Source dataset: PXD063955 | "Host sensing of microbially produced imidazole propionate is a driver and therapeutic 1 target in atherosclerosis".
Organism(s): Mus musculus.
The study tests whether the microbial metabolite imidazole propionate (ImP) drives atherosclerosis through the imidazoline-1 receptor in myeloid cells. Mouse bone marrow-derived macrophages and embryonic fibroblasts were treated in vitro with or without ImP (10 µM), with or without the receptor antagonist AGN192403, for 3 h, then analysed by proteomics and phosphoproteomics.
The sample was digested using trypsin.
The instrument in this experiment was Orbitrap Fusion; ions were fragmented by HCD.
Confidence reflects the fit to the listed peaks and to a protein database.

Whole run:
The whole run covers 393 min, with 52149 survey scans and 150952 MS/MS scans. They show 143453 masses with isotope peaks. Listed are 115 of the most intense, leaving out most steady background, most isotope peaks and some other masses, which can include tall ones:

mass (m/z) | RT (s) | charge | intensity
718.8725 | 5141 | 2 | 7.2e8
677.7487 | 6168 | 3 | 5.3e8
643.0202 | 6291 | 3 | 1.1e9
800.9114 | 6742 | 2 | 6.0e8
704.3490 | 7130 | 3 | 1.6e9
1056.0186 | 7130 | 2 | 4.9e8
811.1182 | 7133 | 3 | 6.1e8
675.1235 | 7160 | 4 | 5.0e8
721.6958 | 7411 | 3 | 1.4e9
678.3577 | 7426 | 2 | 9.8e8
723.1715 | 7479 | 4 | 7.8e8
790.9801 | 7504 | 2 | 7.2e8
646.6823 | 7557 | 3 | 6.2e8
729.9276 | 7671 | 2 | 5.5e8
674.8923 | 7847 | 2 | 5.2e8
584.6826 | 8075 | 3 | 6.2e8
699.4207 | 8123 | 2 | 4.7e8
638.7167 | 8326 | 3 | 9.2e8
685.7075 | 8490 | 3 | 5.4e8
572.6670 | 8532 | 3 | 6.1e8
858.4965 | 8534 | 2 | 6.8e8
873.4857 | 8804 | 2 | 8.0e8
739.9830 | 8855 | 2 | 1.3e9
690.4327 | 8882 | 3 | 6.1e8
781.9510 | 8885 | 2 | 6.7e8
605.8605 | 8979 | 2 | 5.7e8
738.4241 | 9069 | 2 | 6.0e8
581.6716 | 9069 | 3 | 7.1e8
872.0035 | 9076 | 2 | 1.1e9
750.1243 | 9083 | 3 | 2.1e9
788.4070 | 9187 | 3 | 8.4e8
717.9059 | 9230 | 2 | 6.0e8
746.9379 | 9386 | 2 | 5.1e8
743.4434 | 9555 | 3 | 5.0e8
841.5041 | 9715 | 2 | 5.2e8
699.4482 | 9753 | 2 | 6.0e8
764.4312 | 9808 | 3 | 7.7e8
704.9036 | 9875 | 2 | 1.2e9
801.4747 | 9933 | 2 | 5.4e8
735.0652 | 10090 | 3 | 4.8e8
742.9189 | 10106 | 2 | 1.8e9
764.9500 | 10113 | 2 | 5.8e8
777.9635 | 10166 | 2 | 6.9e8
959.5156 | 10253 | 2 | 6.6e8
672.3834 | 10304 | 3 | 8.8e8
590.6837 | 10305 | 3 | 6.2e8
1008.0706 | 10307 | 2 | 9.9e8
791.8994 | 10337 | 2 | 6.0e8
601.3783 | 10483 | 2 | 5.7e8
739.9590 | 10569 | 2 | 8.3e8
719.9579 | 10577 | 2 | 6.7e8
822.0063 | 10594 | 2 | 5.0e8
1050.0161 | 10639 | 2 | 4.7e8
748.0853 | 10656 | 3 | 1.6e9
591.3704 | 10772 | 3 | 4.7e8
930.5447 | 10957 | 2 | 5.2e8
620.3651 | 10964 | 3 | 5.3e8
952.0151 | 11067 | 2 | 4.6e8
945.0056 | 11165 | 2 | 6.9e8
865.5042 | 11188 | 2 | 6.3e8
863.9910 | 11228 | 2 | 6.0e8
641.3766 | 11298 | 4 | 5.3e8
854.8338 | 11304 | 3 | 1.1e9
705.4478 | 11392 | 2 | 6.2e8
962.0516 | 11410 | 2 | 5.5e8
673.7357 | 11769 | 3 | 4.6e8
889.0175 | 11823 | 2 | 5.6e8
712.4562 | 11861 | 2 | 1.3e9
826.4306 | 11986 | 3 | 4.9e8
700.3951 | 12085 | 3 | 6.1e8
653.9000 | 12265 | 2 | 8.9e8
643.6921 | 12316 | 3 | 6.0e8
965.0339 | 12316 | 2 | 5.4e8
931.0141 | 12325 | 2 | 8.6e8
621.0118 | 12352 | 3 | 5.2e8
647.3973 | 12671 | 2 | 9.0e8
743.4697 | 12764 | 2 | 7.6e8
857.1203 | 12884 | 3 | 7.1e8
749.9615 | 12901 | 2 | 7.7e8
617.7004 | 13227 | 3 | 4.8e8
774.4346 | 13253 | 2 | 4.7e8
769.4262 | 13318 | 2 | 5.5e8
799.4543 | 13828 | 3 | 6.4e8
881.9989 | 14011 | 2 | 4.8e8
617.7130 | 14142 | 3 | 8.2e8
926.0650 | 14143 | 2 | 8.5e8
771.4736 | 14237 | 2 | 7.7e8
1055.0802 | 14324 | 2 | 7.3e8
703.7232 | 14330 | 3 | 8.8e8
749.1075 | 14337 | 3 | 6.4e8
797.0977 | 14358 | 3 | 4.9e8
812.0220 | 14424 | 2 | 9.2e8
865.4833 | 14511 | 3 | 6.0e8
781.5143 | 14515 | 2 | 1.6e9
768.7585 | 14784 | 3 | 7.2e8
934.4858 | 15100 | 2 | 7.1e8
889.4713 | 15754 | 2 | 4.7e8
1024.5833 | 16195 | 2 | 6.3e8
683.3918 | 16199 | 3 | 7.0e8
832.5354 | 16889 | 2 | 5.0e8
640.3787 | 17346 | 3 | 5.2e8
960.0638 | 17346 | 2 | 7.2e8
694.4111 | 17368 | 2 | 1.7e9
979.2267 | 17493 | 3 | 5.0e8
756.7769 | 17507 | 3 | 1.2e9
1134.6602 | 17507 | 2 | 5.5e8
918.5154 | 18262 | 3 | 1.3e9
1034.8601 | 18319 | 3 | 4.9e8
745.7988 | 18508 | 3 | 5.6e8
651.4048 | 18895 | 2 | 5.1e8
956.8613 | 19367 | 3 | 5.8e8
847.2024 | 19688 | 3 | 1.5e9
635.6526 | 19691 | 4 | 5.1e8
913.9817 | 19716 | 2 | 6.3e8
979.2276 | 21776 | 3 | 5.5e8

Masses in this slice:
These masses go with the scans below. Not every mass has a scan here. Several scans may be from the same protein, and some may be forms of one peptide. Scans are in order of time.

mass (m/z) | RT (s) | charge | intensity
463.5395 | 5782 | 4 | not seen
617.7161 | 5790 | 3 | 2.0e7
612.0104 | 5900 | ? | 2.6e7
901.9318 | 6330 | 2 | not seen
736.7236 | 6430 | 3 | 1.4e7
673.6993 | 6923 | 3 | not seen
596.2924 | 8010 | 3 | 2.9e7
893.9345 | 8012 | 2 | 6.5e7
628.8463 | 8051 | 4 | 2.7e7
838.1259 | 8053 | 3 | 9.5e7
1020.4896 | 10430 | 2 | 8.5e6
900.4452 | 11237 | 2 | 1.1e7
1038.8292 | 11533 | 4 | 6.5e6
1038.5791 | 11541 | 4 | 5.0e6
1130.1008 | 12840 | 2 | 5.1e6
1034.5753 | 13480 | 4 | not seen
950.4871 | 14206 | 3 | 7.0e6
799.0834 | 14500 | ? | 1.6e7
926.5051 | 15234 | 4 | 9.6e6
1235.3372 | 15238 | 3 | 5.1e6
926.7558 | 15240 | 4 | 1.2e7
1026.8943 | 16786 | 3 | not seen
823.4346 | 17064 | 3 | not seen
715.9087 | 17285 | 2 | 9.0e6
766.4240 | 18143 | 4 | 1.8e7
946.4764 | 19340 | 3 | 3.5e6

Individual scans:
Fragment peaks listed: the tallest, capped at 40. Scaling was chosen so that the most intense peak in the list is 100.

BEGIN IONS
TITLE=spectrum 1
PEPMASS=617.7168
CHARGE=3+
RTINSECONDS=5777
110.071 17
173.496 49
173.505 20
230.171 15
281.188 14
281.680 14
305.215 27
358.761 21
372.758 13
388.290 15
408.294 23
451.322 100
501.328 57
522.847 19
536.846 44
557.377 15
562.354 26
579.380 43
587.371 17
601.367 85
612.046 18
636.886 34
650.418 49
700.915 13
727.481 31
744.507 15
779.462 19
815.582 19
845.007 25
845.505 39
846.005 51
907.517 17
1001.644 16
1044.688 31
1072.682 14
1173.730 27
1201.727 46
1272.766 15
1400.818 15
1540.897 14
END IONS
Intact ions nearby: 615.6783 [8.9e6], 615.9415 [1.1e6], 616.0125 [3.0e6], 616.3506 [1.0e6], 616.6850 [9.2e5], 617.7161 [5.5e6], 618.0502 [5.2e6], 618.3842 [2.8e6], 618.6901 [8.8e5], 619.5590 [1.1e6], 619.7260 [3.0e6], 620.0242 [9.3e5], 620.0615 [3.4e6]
Putative peptide: (tmtpro)-RIVAVTGAEAQK(tmtpro) (0.99)
Annotation:
281.680 → y2-NH3^2+
305.215 → cleaved tag
372.758 → b4^2+
451.322 → y1
501.328 → b7^2+
536.846 → b8^2+
557.377 → b2-NH3
562.354 → y2-NH3
579.380 → y2
601.367 → b9^2+
612.046 → parent-NH3^3+
636.886 → b10^2+
650.418 → y3
700.915 → b11^2+
727.481 → b4-NH3
744.507 → b4
779.462 → y4
907.517 → y6
1001.644 → b7
1044.688 → a8
1072.682 → b8
1173.730 → a9
1201.727 → b9
1272.766 → b10
1400.818 → b11

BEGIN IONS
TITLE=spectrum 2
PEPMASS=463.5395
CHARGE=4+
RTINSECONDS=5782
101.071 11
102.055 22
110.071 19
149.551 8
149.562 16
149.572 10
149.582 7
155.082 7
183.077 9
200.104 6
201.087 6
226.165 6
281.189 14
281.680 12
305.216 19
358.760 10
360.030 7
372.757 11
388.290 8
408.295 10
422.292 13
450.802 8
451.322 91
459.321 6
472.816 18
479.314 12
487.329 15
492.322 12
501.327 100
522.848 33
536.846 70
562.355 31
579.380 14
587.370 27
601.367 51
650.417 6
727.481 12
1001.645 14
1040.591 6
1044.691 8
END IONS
Same neutral mass as scan 1, in a different charge state and at about the same time. Recurring here: that scan's b4^2+, b7, b7^2+, b8^2+, b9^2+, y1, y2 and y3.
Putative peptide: (tmtpro)-RIVAVTGAEAQK(tmtpro) (0.99)
Annotation:
101.071 → Q immonium
102.055 → E immonium
183.077 → AE-H2O internal
200.104 → AQ internal
201.087 → AE internal
226.165 → y1^2+
281.680 → y2-NH3^2+
305.216 → cleaved tag
372.757 → b4^2+
422.292 → b5^2+
451.322 → y1
472.816 → b6^2+
492.322 → b7-H2O^2+
501.327 → b7^2+
536.846 → b8^2+
562.355 → y2-NH3
579.380 → y2
601.367 → b9^2+
650.417 → y3
727.481 → b4-NH3
1001.645 → b7

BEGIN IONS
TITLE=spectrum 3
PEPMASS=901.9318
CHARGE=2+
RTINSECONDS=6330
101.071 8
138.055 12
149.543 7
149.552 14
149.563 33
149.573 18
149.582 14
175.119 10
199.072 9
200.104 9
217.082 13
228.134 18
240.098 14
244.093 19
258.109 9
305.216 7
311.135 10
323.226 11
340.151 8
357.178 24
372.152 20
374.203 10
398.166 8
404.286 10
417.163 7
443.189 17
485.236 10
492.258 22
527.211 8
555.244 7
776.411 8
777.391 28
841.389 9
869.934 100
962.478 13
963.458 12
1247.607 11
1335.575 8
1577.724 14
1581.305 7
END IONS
Putative peptide: (tmtpro)-VGAEDADGIDM(ox)AYR (0.90)
Annotation:
175.119 → y1
305.216 → cleaved tag
404.286 → b1
492.258 → y4-CH4SO
776.411 → b5
777.391 → y7-CH4SO
841.389 → y7
869.934 → parent-CH4SO^2+
962.478 → b7
963.458 → y9-CH4SO
1247.607 → b10
1335.575 → y13-CH4SO

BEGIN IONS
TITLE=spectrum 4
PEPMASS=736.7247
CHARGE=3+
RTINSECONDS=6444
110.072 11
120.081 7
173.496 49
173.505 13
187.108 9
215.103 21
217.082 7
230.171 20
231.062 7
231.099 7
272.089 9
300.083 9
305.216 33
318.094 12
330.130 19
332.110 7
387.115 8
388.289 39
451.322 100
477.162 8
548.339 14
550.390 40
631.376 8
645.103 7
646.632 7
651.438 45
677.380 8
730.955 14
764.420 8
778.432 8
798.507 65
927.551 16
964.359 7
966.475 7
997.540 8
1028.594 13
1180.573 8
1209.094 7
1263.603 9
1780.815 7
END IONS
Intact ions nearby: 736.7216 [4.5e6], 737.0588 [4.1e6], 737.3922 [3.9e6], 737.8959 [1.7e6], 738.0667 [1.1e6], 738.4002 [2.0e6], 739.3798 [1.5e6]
Putative peptide: VDDSSEDK(tmtpro)TEFTVK(tmtpro) (0.99)
Annotation:
120.081 → F immonium
187.108 → a2
215.103 → b2
217.082 → SE internal
231.062 → DD internal
231.099 → TE internal
300.083 → DDS-H2O internal
305.216 → cleaved tag
318.094 → DDS internal
330.130 → b3
332.110 → SED internal
451.322 → y1
548.339 → DK(tmtpro) internal
550.390 → y2
651.438 → y3
677.380 → EDK(tmtpro) internal
730.955 → y7^2+
778.432 → EDK(tmtpro)T internal
798.507 → y4
927.551 → y5
997.540 → y12^2+
1028.594 → y6
1180.573 → b8
1263.603 → b9-H2O

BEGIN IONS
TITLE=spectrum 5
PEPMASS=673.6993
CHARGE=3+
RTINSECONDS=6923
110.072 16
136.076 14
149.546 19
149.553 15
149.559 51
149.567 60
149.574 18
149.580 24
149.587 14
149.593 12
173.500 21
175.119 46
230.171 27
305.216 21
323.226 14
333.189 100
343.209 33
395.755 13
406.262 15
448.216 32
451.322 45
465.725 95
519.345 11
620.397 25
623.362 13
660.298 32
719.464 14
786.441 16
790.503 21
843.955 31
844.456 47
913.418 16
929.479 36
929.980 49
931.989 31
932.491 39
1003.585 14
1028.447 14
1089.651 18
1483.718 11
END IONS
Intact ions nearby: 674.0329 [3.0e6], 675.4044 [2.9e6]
Putative peptide: (tmtpro)-TITVALADGGRPDN(deam)TGR (0.99)
Annotation:
175.119 → y1
305.216 → cleaved tag
333.189 → y3
406.262 → b1
448.216 → y4
465.725 → y9^2+
519.345 → b2
620.397 → b3
660.298 → y6
719.464 → b4
786.441 → b13^2+
790.503 → b5
843.955 → b14^2+
844.456 → b14^2+ 13C
913.418 → y9-NH3
1028.447 → y10-NH3
1089.651 → b8
1483.718 → y15-NH3

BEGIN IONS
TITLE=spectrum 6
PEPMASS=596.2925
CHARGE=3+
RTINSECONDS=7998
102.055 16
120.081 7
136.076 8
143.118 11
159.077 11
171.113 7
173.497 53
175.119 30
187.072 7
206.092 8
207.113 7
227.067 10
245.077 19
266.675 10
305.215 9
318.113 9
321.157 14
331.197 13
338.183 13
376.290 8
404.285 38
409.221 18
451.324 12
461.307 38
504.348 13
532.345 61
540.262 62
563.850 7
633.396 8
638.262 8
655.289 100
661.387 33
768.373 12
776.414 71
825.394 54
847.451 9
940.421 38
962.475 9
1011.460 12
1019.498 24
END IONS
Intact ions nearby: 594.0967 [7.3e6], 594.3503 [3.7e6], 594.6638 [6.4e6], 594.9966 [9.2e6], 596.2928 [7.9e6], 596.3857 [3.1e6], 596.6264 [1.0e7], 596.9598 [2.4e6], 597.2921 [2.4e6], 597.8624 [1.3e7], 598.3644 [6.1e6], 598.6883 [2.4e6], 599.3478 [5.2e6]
Against scan 3, this peptide measures about 15.99 Da lighter. Shared peaks include scan 3's b1, b5, b7 and y1. Moved by the same mass: scan 3's y7 to 825.394.
Putative peptide: (tmtpro)-VGAEDADGIDMAYR (0.99)
Annotation:
102.055 → E immonium
136.076 → Y immonium
143.118 → GI-CO internal
159.077 → DA-CO internal
171.113 → GI internal
175.119 → y1
187.072 → DA internal
227.067 → ED-H2O internal
245.077 → ED internal
305.215 → cleaved tag
318.113 → DMA internal
321.157 → y2-NH3
338.183 → y2
376.290 → a1
404.285 → b1
409.221 → y3
461.307 → b2
504.348 → a3
532.345 → b3
540.262 → y4
638.262 → y5-NH3
655.289 → y5
661.387 → b4
768.373 → y6
776.414 → b5
825.394 → y7
847.451 → b6
940.421 → y8
962.475 → b7
1011.460 → y9
1019.498 → b8

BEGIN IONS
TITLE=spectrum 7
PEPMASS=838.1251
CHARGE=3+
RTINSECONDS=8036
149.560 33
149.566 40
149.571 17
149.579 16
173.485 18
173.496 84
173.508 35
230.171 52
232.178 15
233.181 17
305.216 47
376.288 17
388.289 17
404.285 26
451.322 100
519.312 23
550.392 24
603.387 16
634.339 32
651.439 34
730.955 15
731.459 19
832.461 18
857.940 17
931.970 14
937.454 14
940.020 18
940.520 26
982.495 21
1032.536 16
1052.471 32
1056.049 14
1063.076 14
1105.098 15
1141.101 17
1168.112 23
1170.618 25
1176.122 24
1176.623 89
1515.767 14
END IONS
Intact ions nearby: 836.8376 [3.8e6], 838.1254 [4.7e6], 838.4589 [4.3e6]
Against scan 4, the neutral mass is about 304.20 Da heavier. The peaks in common include scan 4's y1, y2, y3 and y7^2+. Shifted by that mass: that scan's b2 to 519.312, b3 to 634.339.
Putative peptide: (tmtpro)-VDDSSEDK(tmtpro)TEFTVK(tmtpro) (0.99)
Annotation:
305.216 → cleaved tag
376.288 → a1
404.285 → b1
451.322 → y1
519.312 → b2
550.392 → y2
634.339 → b3
651.439 → y3
730.955 → y7^2+
731.459 → y7^2+ 13C
857.940 → b10^2+
937.454 → b6
940.020 → y11^2+
940.520 → y11^2+ 13C
1052.471 → b7

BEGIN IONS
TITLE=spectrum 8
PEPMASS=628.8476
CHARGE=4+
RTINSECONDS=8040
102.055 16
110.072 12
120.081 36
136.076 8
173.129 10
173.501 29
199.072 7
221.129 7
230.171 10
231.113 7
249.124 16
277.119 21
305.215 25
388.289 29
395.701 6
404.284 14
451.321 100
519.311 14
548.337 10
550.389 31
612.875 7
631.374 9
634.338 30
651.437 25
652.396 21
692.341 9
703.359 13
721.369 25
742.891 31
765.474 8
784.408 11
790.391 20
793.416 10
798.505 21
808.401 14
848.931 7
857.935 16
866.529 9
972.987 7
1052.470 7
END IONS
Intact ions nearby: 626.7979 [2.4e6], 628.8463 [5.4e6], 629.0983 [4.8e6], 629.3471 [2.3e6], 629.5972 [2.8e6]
Same neutral mass as scan 7, at another charge and at about the same time. Shared peaks include scan 7's b1, b2, b3, b7, b10^2+, y1, y2 and y3.
Putative peptide: (tmtpro)-VDDSSEDK(tmtpro)TEFTVK(tmtpro) (0.99)
Annotation:
102.055 → E immonium
120.081 → F immonium
221.129 → FT-CO internal
231.113 → FT-H2O internal
249.124 → FT internal
277.119 → EF internal
305.215 → cleaved tag
404.284 → b1
451.321 → y1
519.311 → b2
548.337 → DK(tmtpro) internal
550.389 → y2
634.338 → b3
651.437 → y3
703.359 → b4-H2O
721.369 → b4
742.891 → b8^2+
784.408 → b9-H2O^2+
790.391 → b5-H2O
793.416 → b9^2+
798.505 → y4
808.401 → b5
848.931 → b10-H2O^2+
857.935 → b10^2+
972.987 → b12-H2O^2+
1052.470 → b7

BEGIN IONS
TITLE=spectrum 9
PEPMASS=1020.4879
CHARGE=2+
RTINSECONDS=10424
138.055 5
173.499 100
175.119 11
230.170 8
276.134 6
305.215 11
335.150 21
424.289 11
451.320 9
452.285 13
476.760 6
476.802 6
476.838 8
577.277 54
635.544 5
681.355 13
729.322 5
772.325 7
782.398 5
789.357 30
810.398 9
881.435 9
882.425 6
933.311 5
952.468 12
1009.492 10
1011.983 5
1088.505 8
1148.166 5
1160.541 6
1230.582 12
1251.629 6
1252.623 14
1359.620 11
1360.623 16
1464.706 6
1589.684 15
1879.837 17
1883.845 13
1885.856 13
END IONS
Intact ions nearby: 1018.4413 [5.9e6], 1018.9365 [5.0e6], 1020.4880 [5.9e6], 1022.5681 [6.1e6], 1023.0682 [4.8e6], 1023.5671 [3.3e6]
Putative peptide: (tmtpro)-FGGDEAAGLEPDLEC(cam)R (0.99)
Annotation:
175.119 → y1
305.215 → cleaved tag
335.150 → y2
424.289 → a1
452.285 → b1
577.277 → y4
681.355 → b4
729.322 → y13-NH3^2+
772.325 → y6-NH3
782.398 → a5
789.357 → y6
810.398 → b5
881.435 → b6
952.468 → b7
1009.492 → b8
1011.983 → parent-NH3^2+
1088.505 → y9
1230.582 → y11
1251.629 → b10
1359.620 → y12
1360.623 → y12 13C

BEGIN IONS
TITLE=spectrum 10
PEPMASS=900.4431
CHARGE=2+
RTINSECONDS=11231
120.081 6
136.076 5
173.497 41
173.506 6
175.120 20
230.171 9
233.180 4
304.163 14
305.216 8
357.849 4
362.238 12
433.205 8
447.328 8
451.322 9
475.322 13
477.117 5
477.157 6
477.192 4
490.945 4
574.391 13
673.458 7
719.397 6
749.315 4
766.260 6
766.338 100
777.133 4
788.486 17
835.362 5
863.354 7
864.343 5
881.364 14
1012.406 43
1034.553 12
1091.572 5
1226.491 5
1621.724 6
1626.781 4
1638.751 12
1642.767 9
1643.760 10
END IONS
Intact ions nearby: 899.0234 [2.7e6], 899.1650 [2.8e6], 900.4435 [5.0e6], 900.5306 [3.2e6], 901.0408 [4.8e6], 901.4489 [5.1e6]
Putative peptide: (tmtpro)-GLVVDMN(deam)GFEEER (0.99)
Annotation:
120.081 → F immonium
175.120 → y1
304.163 → y2
305.216 → cleaved tag
362.238 → b1
433.205 → y3
447.328 → a2
475.322 → b2
574.391 → b3
673.458 → b4
749.315 → y6-NH3
766.338 → y6
788.486 → b5
863.354 → y7-H2O
864.343 → y7-NH3
881.364 → y7
1012.406 → y8
1034.553 → b7
1091.572 → b8
1226.491 → y10

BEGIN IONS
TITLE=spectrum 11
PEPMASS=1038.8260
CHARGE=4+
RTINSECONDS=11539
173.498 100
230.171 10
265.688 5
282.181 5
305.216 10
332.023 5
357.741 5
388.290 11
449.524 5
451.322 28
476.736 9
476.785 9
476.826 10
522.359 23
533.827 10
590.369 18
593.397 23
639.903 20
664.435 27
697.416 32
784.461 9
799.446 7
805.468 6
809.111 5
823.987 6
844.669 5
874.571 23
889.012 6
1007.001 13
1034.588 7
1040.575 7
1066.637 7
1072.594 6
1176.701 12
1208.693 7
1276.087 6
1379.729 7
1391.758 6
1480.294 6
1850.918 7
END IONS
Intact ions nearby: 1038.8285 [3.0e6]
Putative peptide: (tmtpro)-K(tmtpro)AEEIVN(deam)GM(ox)IEAAK(tmtpro)PVYTQDC(cam)PLAAAK(tmtpro) as its M+1 isotope (0.90)
Annotation:
282.181 → PLA internal
305.216 → cleaved tag
451.322 → y1
522.359 → y2
533.827 → b4^2+
590.369 → b5^2+
593.397 → y3
639.903 → b6^2+
664.435 → y4
697.416 → b7^2+
799.446 → b9^2+
805.468 → b14^3+
874.571 → y6
1066.637 → b4

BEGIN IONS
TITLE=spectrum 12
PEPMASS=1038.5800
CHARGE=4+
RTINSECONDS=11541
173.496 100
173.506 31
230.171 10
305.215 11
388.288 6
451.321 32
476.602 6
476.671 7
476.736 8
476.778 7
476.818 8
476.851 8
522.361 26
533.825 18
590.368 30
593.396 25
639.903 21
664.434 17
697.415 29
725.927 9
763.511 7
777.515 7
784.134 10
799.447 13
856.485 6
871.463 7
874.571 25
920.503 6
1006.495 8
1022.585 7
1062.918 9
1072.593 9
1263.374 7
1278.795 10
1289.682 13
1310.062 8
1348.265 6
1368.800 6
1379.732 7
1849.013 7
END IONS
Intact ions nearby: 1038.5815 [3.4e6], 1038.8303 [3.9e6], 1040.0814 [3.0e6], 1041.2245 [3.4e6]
Putative peptide: (tmtpro)-K(tmtpro)AEEIVN(deam)GM(ox)IEAAK(tmtpro)PVYTQDC(cam)PLAAAK(tmtpro) (0.99)
Annotation:
305.215 → cleaved tag
451.321 → y1
522.361 → y2
533.825 → b4^2+
590.368 → b5^2+
593.396 → y3
639.903 → b6^2+
664.434 → y4
697.415 → b7^2+
725.927 → b8^2+
777.515 → y5
799.447 → b9^2+
874.571 → y6
920.503 → b11^2+
1022.585 → parent-CH4SO^4+
1278.795 → b6

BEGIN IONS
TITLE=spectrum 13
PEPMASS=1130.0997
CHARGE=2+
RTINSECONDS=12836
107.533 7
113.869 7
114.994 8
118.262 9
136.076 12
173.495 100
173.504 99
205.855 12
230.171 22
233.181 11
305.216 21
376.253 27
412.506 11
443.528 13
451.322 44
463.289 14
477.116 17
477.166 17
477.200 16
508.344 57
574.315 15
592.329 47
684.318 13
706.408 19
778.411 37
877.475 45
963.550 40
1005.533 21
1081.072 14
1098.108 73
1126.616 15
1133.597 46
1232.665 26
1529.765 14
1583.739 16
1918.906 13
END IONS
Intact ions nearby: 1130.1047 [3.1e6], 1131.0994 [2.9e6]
Putative peptide: (tmtpro)-ASEWVQQVSGLM(ox)DGK(tmtpro) (0.99)
Annotation:
305.216 → cleaved tag
376.253 → b1
451.322 → y1
463.289 → b2
508.344 → y2
574.315 → b3-H2O
592.329 → b3
706.408 → y4-CH4SO
778.411 → b4
877.475 → b5
963.550 → y7-CH4SO
1005.533 → b6
1098.108 → parent-CH4SO^2+
1126.616 → y8
1133.597 → b7
1232.665 → b8

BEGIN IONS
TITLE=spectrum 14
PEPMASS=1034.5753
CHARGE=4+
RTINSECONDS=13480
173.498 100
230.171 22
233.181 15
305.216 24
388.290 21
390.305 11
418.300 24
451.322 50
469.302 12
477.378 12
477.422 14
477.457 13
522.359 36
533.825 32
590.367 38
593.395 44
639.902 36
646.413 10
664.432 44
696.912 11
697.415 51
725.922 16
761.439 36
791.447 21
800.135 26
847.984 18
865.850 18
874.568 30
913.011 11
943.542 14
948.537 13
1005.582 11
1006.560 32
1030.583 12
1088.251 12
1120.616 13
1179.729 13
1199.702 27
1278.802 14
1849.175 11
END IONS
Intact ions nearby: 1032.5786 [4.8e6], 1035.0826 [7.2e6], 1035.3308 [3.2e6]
Relative to scan 12, the neutral mass is about 16.02 Da lighter. The peaks in common include that scan's b6^2+, b7^2+, b8^2+, y1, y2, y3, y4 and y6. Moved by the same mass, divided by the ion's charge: that scan's b9^2+ to 791.447.
Putative peptide: (tmtpro)-K(tmtpro)AEEIVN(deam)GMIEAAK(tmtpro)PVYTQDC(cam)PLAAAK(tmtpro) (0.98)
Annotation:
305.216 → cleaved tag
451.322 → y1
469.302 → b3^2+
522.359 → y2
533.825 → b4^2+
590.367 → b5^2+
593.395 → y3
639.902 → b6^2+
664.432 → y4
697.415 → b7^2+
725.922 → b8^2+
791.447 → b9^2+
800.135 → b14^3+
847.984 → b10^2+
874.568 → y6
1179.729 → b5
1199.702 → b14^2+
1278.802 → b6

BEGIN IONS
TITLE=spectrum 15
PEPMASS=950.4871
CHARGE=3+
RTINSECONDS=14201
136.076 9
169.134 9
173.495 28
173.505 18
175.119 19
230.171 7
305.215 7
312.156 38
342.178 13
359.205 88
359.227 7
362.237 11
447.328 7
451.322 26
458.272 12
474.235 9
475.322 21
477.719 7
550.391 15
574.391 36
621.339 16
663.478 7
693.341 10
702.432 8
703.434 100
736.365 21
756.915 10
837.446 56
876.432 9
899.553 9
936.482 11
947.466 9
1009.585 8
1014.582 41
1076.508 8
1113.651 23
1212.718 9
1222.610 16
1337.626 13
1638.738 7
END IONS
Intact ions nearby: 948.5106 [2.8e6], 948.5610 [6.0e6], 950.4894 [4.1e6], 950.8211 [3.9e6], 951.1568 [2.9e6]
Putative peptide: (tmtpro)-TC(cam)FYAEQGGQIYDEGYLVK(tmtpro) (0.90)
Annotation:
136.076 → Y immonium
305.215 → cleaved tag
451.322 → y1
550.391 → y2
663.478 → y3
876.432 → b4
947.466 → b5
1076.508 → b6
Likely also present: (tmtpro)-GLVEPVDVVDNADGTQTVNYVPSR (3+), giving y1 175.119, y3 359.205, y4 458.272, b2 475.322, b3 574.391, y5 621.339, b4 703.434, b6 899.553, b7 1014.582, b8 1113.651, b9 1212.718

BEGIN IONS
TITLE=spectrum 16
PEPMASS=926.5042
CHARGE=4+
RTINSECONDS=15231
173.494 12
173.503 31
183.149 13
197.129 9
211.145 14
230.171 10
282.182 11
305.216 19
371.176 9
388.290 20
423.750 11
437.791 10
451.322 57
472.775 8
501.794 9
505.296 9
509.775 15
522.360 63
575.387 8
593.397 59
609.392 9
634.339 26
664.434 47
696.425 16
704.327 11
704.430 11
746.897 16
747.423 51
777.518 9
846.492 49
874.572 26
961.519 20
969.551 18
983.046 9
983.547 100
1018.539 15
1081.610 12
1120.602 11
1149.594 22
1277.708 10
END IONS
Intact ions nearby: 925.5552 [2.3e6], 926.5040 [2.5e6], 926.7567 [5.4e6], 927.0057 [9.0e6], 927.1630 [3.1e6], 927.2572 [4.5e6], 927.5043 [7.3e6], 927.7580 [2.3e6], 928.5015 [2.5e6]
Compared with scan 14, the neutral mass is about 432.28 Da lighter. Recurring here: scan 14's y1, y2, y3, y4 and y6. Moved by the same mass, divided by the ion's charge: that scan's b14^2+ to 983.547 (b13^2+ here).
Putative peptide: (tmtpro)-AEEIVN(deam)GMIEAAK(tmtpro)PVYTQDC(cam)PLAAAK(tmtpro) (0.99)
Annotation:
183.149 → PL-CO internal
197.129 → PV internal
211.145 → PL internal
282.182 → PLA internal
305.216 → cleaved tag
371.176 → C(cam)PL internal
437.791 → y6^2+
451.322 → y1
505.296 → b2
522.360 → y2
575.387 → y3-H2O
593.397 → y3
634.339 → b3
664.434 → y4
704.327 → PVYTQD internal
704.430 → EAAK(tmtpro) internal
747.423 → b4
777.518 → y5
846.492 → b5
874.572 → y6
961.519 → b6
983.547 → b13^2+
1018.539 → b7
1081.610 → b15^2+

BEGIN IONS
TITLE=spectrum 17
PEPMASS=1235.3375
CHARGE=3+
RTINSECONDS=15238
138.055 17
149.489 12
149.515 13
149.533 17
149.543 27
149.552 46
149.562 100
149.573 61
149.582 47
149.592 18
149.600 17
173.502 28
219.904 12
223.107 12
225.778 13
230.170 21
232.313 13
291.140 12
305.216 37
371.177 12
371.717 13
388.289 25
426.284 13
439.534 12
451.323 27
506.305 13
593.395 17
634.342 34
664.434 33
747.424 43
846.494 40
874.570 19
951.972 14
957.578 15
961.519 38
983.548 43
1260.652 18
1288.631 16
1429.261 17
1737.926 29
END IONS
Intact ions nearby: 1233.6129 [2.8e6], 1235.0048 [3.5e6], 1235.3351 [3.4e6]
Putative peptide: (tmtpro)-AEEIVN(deam)GMIEAAK(tmtpro)PVYTQDC(cam)PLAAAK(tmtpro) as its M+1 isotope (0.90)
Annotation:
305.216 → cleaved tag
371.177 → C(cam)PL internal
451.323 → y1
593.395 → y3
634.342 → b3
664.434 → y4
747.424 → b4
846.494 → b5
874.570 → y6
961.519 → b6
983.548 → b13^2+
1260.652 → y9-NH3
1429.261 → y21^2+
1737.926 → y13

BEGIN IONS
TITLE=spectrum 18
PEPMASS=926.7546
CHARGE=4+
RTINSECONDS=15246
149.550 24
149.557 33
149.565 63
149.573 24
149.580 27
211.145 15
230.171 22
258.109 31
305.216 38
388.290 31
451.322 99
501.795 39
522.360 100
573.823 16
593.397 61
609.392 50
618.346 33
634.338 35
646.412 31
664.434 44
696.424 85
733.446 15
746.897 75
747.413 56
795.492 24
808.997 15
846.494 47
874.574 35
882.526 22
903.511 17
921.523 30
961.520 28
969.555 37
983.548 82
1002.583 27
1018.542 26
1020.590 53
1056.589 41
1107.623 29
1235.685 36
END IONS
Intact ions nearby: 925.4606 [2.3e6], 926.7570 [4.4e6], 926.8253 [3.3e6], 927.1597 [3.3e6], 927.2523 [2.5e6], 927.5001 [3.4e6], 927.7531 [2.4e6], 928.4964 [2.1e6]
Putative peptide: (tmtpro)-AEEIVN(deam)GMIEAAK(tmtpro)PVYTQDC(cam)PLAAAK(tmtpro) as its M+1 isotope (0.90)
Annotation:
305.216 → cleaved tag
451.322 → y1
522.360 → y2
593.397 → y3
634.338 → b3
664.434 → y4
846.494 → b5
874.574 → y6
961.520 → b6
983.548 → b13^2+
1018.542 → b7

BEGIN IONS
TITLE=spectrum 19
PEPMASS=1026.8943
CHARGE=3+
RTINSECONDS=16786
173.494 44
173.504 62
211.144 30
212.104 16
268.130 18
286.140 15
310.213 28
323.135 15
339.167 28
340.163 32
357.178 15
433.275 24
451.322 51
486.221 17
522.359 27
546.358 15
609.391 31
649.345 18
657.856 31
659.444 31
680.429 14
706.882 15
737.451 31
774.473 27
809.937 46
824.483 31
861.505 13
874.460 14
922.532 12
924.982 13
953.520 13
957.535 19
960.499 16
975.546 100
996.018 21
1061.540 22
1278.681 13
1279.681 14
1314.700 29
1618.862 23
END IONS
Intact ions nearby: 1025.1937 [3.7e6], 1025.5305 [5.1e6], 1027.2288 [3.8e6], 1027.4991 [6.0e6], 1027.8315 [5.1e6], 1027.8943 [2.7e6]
Putative peptide: (tmtpro)-QLIDSNPNQPLVILEM(ox)ESGASAK(tmtpro) (0.99)
Annotation:
211.144 → PL internal
212.104 → NP internal
310.213 → PLV internal
340.163 → PNQ internal
433.275 → b1
451.322 → y1
522.359 → y2
546.358 → b2
609.391 → y3
659.444 → b3
680.429 → y4
737.451 → y5
774.473 → b4
824.483 → y6
861.505 → b5
953.520 → y7
957.535 → b6-H2O
975.546 → b6
1314.700 → b9

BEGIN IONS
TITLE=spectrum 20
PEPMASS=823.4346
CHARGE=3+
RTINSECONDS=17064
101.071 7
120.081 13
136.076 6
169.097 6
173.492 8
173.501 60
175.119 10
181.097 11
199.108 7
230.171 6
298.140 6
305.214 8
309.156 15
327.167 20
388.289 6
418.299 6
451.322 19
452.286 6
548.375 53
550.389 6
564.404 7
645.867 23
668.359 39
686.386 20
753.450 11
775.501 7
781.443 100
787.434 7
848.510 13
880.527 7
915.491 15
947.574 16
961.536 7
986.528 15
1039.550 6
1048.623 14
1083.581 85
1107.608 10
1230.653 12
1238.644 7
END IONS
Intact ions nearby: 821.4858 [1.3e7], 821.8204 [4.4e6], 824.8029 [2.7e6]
Putative peptide: (tmtpro)-FSELPTQMFPAGATPAEITR (0.99)
Annotation:
101.071 → Q immonium
120.081 → F immonium
169.097 → PA internal
175.119 → y1
181.097 → PT-H2O internal
199.108 → PT internal
298.140 → PAE internal
305.214 → cleaved tag
309.156 → PTQ-H2O internal
327.167 → PTQ internal
452.286 → b1
668.359 → b3
686.386 → y6
753.450 → a4
781.443 → b4
787.434 → y7
915.491 → y9
961.536 → b6-H2O
986.528 → y10
1083.581 → y11
1107.608 → b7
1230.653 → y12
1238.644 → b8

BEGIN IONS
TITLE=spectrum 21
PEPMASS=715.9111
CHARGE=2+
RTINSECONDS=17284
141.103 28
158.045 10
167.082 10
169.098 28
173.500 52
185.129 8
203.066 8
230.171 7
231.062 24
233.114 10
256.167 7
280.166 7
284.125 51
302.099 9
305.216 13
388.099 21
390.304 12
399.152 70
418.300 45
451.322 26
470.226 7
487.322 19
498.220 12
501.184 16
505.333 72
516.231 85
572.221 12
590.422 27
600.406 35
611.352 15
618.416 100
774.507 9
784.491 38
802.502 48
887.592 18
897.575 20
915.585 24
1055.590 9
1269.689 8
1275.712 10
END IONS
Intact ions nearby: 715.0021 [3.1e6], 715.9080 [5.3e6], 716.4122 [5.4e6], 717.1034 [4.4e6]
Putative peptide: (tmtpro)-ISIPSLPADDV (0.99)
Annotation:
141.103 → PA-CO internal
169.098 → PA internal
203.066 → DD-CO internal
231.062 → DD internal
233.114 → y2
284.125 → PAD internal
302.099 → ADD internal
305.216 → cleaved tag
390.304 → a1
399.152 → PADD internal
418.300 → b1
487.322 → b2-H2O
498.220 → y5-H2O
505.333 → b2
516.231 → y5
590.422 → a3
600.406 → b3-H2O
618.416 → b3
774.507 → a5
784.491 → b5-H2O
802.502 → b5
887.592 → a6
897.575 → b6-H2O
915.585 → b6

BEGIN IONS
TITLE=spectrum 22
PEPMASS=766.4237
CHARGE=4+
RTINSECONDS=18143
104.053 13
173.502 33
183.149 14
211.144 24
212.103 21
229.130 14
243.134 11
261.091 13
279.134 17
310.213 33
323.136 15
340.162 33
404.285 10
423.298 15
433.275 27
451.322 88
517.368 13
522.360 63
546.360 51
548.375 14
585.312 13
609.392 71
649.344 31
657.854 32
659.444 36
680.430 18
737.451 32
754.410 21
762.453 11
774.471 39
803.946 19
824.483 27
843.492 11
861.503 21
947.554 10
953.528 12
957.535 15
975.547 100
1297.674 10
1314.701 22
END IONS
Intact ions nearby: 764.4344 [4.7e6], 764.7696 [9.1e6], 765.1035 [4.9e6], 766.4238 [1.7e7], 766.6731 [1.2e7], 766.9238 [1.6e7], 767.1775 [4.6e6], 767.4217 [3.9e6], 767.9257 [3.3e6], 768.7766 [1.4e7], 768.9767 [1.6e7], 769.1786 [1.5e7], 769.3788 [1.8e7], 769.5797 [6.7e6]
Against scan 19, the neutral mass is about 16.00 Da lighter. The peaks in common include that scan's b9, y1, y2, y3, y4, y5, y6 and y7.
Putative peptide: (tmtpro)-QLIDSNPNQPLVILEMESGASAK(tmtpro) (0.99)
Annotation:
104.053 → M immonium
183.149 → PL-CO internal
211.144 → PL internal
212.103 → NP internal
243.134 → LE internal
261.091 → EM internal
310.213 → PLV internal
340.162 → PNQ internal
423.298 → PLVI internal
433.275 → b1
451.322 → y1
522.360 → y2
546.360 → b2
609.392 → y3
659.444 → b3
680.430 → y4
737.451 → y5
774.471 → b4
824.483 → y6
843.492 → b5-H2O
861.503 → b5
947.554 → a6
953.528 → y7
957.535 → b6-H2O
975.547 → b6
1297.674 → b9-NH3
1314.701 → b9

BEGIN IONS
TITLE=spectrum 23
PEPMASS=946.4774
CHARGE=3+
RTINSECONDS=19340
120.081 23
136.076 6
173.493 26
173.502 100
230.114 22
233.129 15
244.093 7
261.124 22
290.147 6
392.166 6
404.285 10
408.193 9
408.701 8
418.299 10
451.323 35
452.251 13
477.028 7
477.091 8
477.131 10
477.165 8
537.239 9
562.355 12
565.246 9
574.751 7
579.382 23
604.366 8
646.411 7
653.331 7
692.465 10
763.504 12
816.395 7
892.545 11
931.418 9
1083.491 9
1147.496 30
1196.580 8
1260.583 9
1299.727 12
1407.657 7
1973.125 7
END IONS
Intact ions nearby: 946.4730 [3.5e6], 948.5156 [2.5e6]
Putative peptide: (tmtpro)-M(ox)SNYDTDLFMPYFEAIQK(tmtpro) (0.99)
Annotation:
120.081 → F immonium
136.076 → Y immonium
233.129 → PY-CO internal
261.124 → PY internal
392.166 → MPY internal
408.193 → PYF internal
451.323 → y1
452.251 → b1
537.239 → PYFE internal
562.355 → y2-NH3
579.382 → y2
653.331 → b3
692.465 → y3
763.504 → y4
816.395 → b4
892.545 → y5
931.418 → b5
1083.491 → b7-CH4SO
1147.496 → b7
1196.580 → b8-CH4SO
1260.583 → b8
1299.727 → y8
1407.657 → b9

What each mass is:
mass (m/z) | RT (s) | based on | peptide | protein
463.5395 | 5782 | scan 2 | (tmtpro)-RIVAVTGAEAQK(tmtpro) | Aars1
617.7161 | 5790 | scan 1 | (tmtpro)-RIVAVTGAEAQK(tmtpro) | Aars1
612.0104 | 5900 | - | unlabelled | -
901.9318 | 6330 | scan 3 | (tmtpro)-VGAEDADGIDM(ox)AYR | Aars1
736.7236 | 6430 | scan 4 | VDDSSEDK(tmtpro)TEFTVK(tmtpro) | Aars1
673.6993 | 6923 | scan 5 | (tmtpro)-TITVALADGGRPDN(deam)TGR | Aars1
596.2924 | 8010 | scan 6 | (tmtpro)-VGAEDADGIDMAYR | Aars1
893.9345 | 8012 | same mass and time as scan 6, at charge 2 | (tmtpro)-VGAEDADGIDMAYR | Aars1
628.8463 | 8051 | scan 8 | (tmtpro)-VDDSSEDK(tmtpro)TEFTVK(tmtpro) | Aars1
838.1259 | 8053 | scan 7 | (tmtpro)-VDDSSEDK(tmtpro)TEFTVK(tmtpro) | Aars1
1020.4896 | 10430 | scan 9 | (tmtpro)-FGGDEAAGLEPDLEC(cam)R | Aars1
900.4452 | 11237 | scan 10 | (tmtpro)-GLVVDMN(deam)GFEEER | Aars1
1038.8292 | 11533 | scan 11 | (tmtpro)-K(tmtpro)AEEIVN(deam)GM(ox)IEAAK(tmtpro)PVYTQDC(cam)PLAAAK(tmtpro) as its M+1 isotope | Aars1
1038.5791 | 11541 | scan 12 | (tmtpro)-K(tmtpro)AEEIVN(deam)GM(ox)IEAAK(tmtpro)PVYTQDC(cam)PLAAAK(tmtpro) | Aars1
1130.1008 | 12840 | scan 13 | (tmtpro)-ASEWVQQVSGLM(ox)DGK(tmtpro) | Aars1
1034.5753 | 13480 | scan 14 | (tmtpro)-K(tmtpro)AEEIVN(deam)GMIEAAK(tmtpro)PVYTQDC(cam)PLAAAK(tmtpro) | Aars1
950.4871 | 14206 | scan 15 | (tmtpro)-TC(cam)FYAEQGGQIYDEGYLVK(tmtpro) | Aars1
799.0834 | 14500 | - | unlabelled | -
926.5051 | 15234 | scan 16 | (tmtpro)-AEEIVN(deam)GMIEAAK(tmtpro)PVYTQDC(cam)PLAAAK(tmtpro) | Aars1
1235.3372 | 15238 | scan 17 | (tmtpro)-AEEIVN(deam)GMIEAAK(tmtpro)PVYTQDC(cam)PLAAAK(tmtpro) as its M+1 isotope | Aars1
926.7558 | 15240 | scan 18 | (tmtpro)-AEEIVN(deam)GMIEAAK(tmtpro)PVYTQDC(cam)PLAAAK(tmtpro) as its M+1 isotope | Aars1
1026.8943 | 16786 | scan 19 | (tmtpro)-QLIDSNPNQPLVILEM(ox)ESGASAK(tmtpro) | Aars1
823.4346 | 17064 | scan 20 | (tmtpro)-FSELPTQMFPAGATPAEITR | Aar2
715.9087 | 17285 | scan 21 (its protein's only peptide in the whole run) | (tmtpro)-ISIPSLPADDV | Wwc2 (rests on one peptide)
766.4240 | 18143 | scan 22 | (tmtpro)-QLIDSNPNQPLVILEMESGASAK(tmtpro) | Aars1
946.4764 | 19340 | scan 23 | (tmtpro)-M(ox)SNYDTDLFMPYFEAIQK(tmtpro) | Aars1

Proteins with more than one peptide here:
- Scans 1, 2, 3, 4, 5, 6, 7, 8, 9, 10, 11, 12, 13, 14, 15, 16, 17, 18, 19, 22 and 23: 12 peptides of Alanine--tRNA ligase, cytoplasmic (Aars1, Q8BGQ7). These scans cover residues 138-153, 255-272, 283-296, 304-320, 433-445, 532-564, 651-677, 751-762, 847-869 and 916-930 of its 968 residues.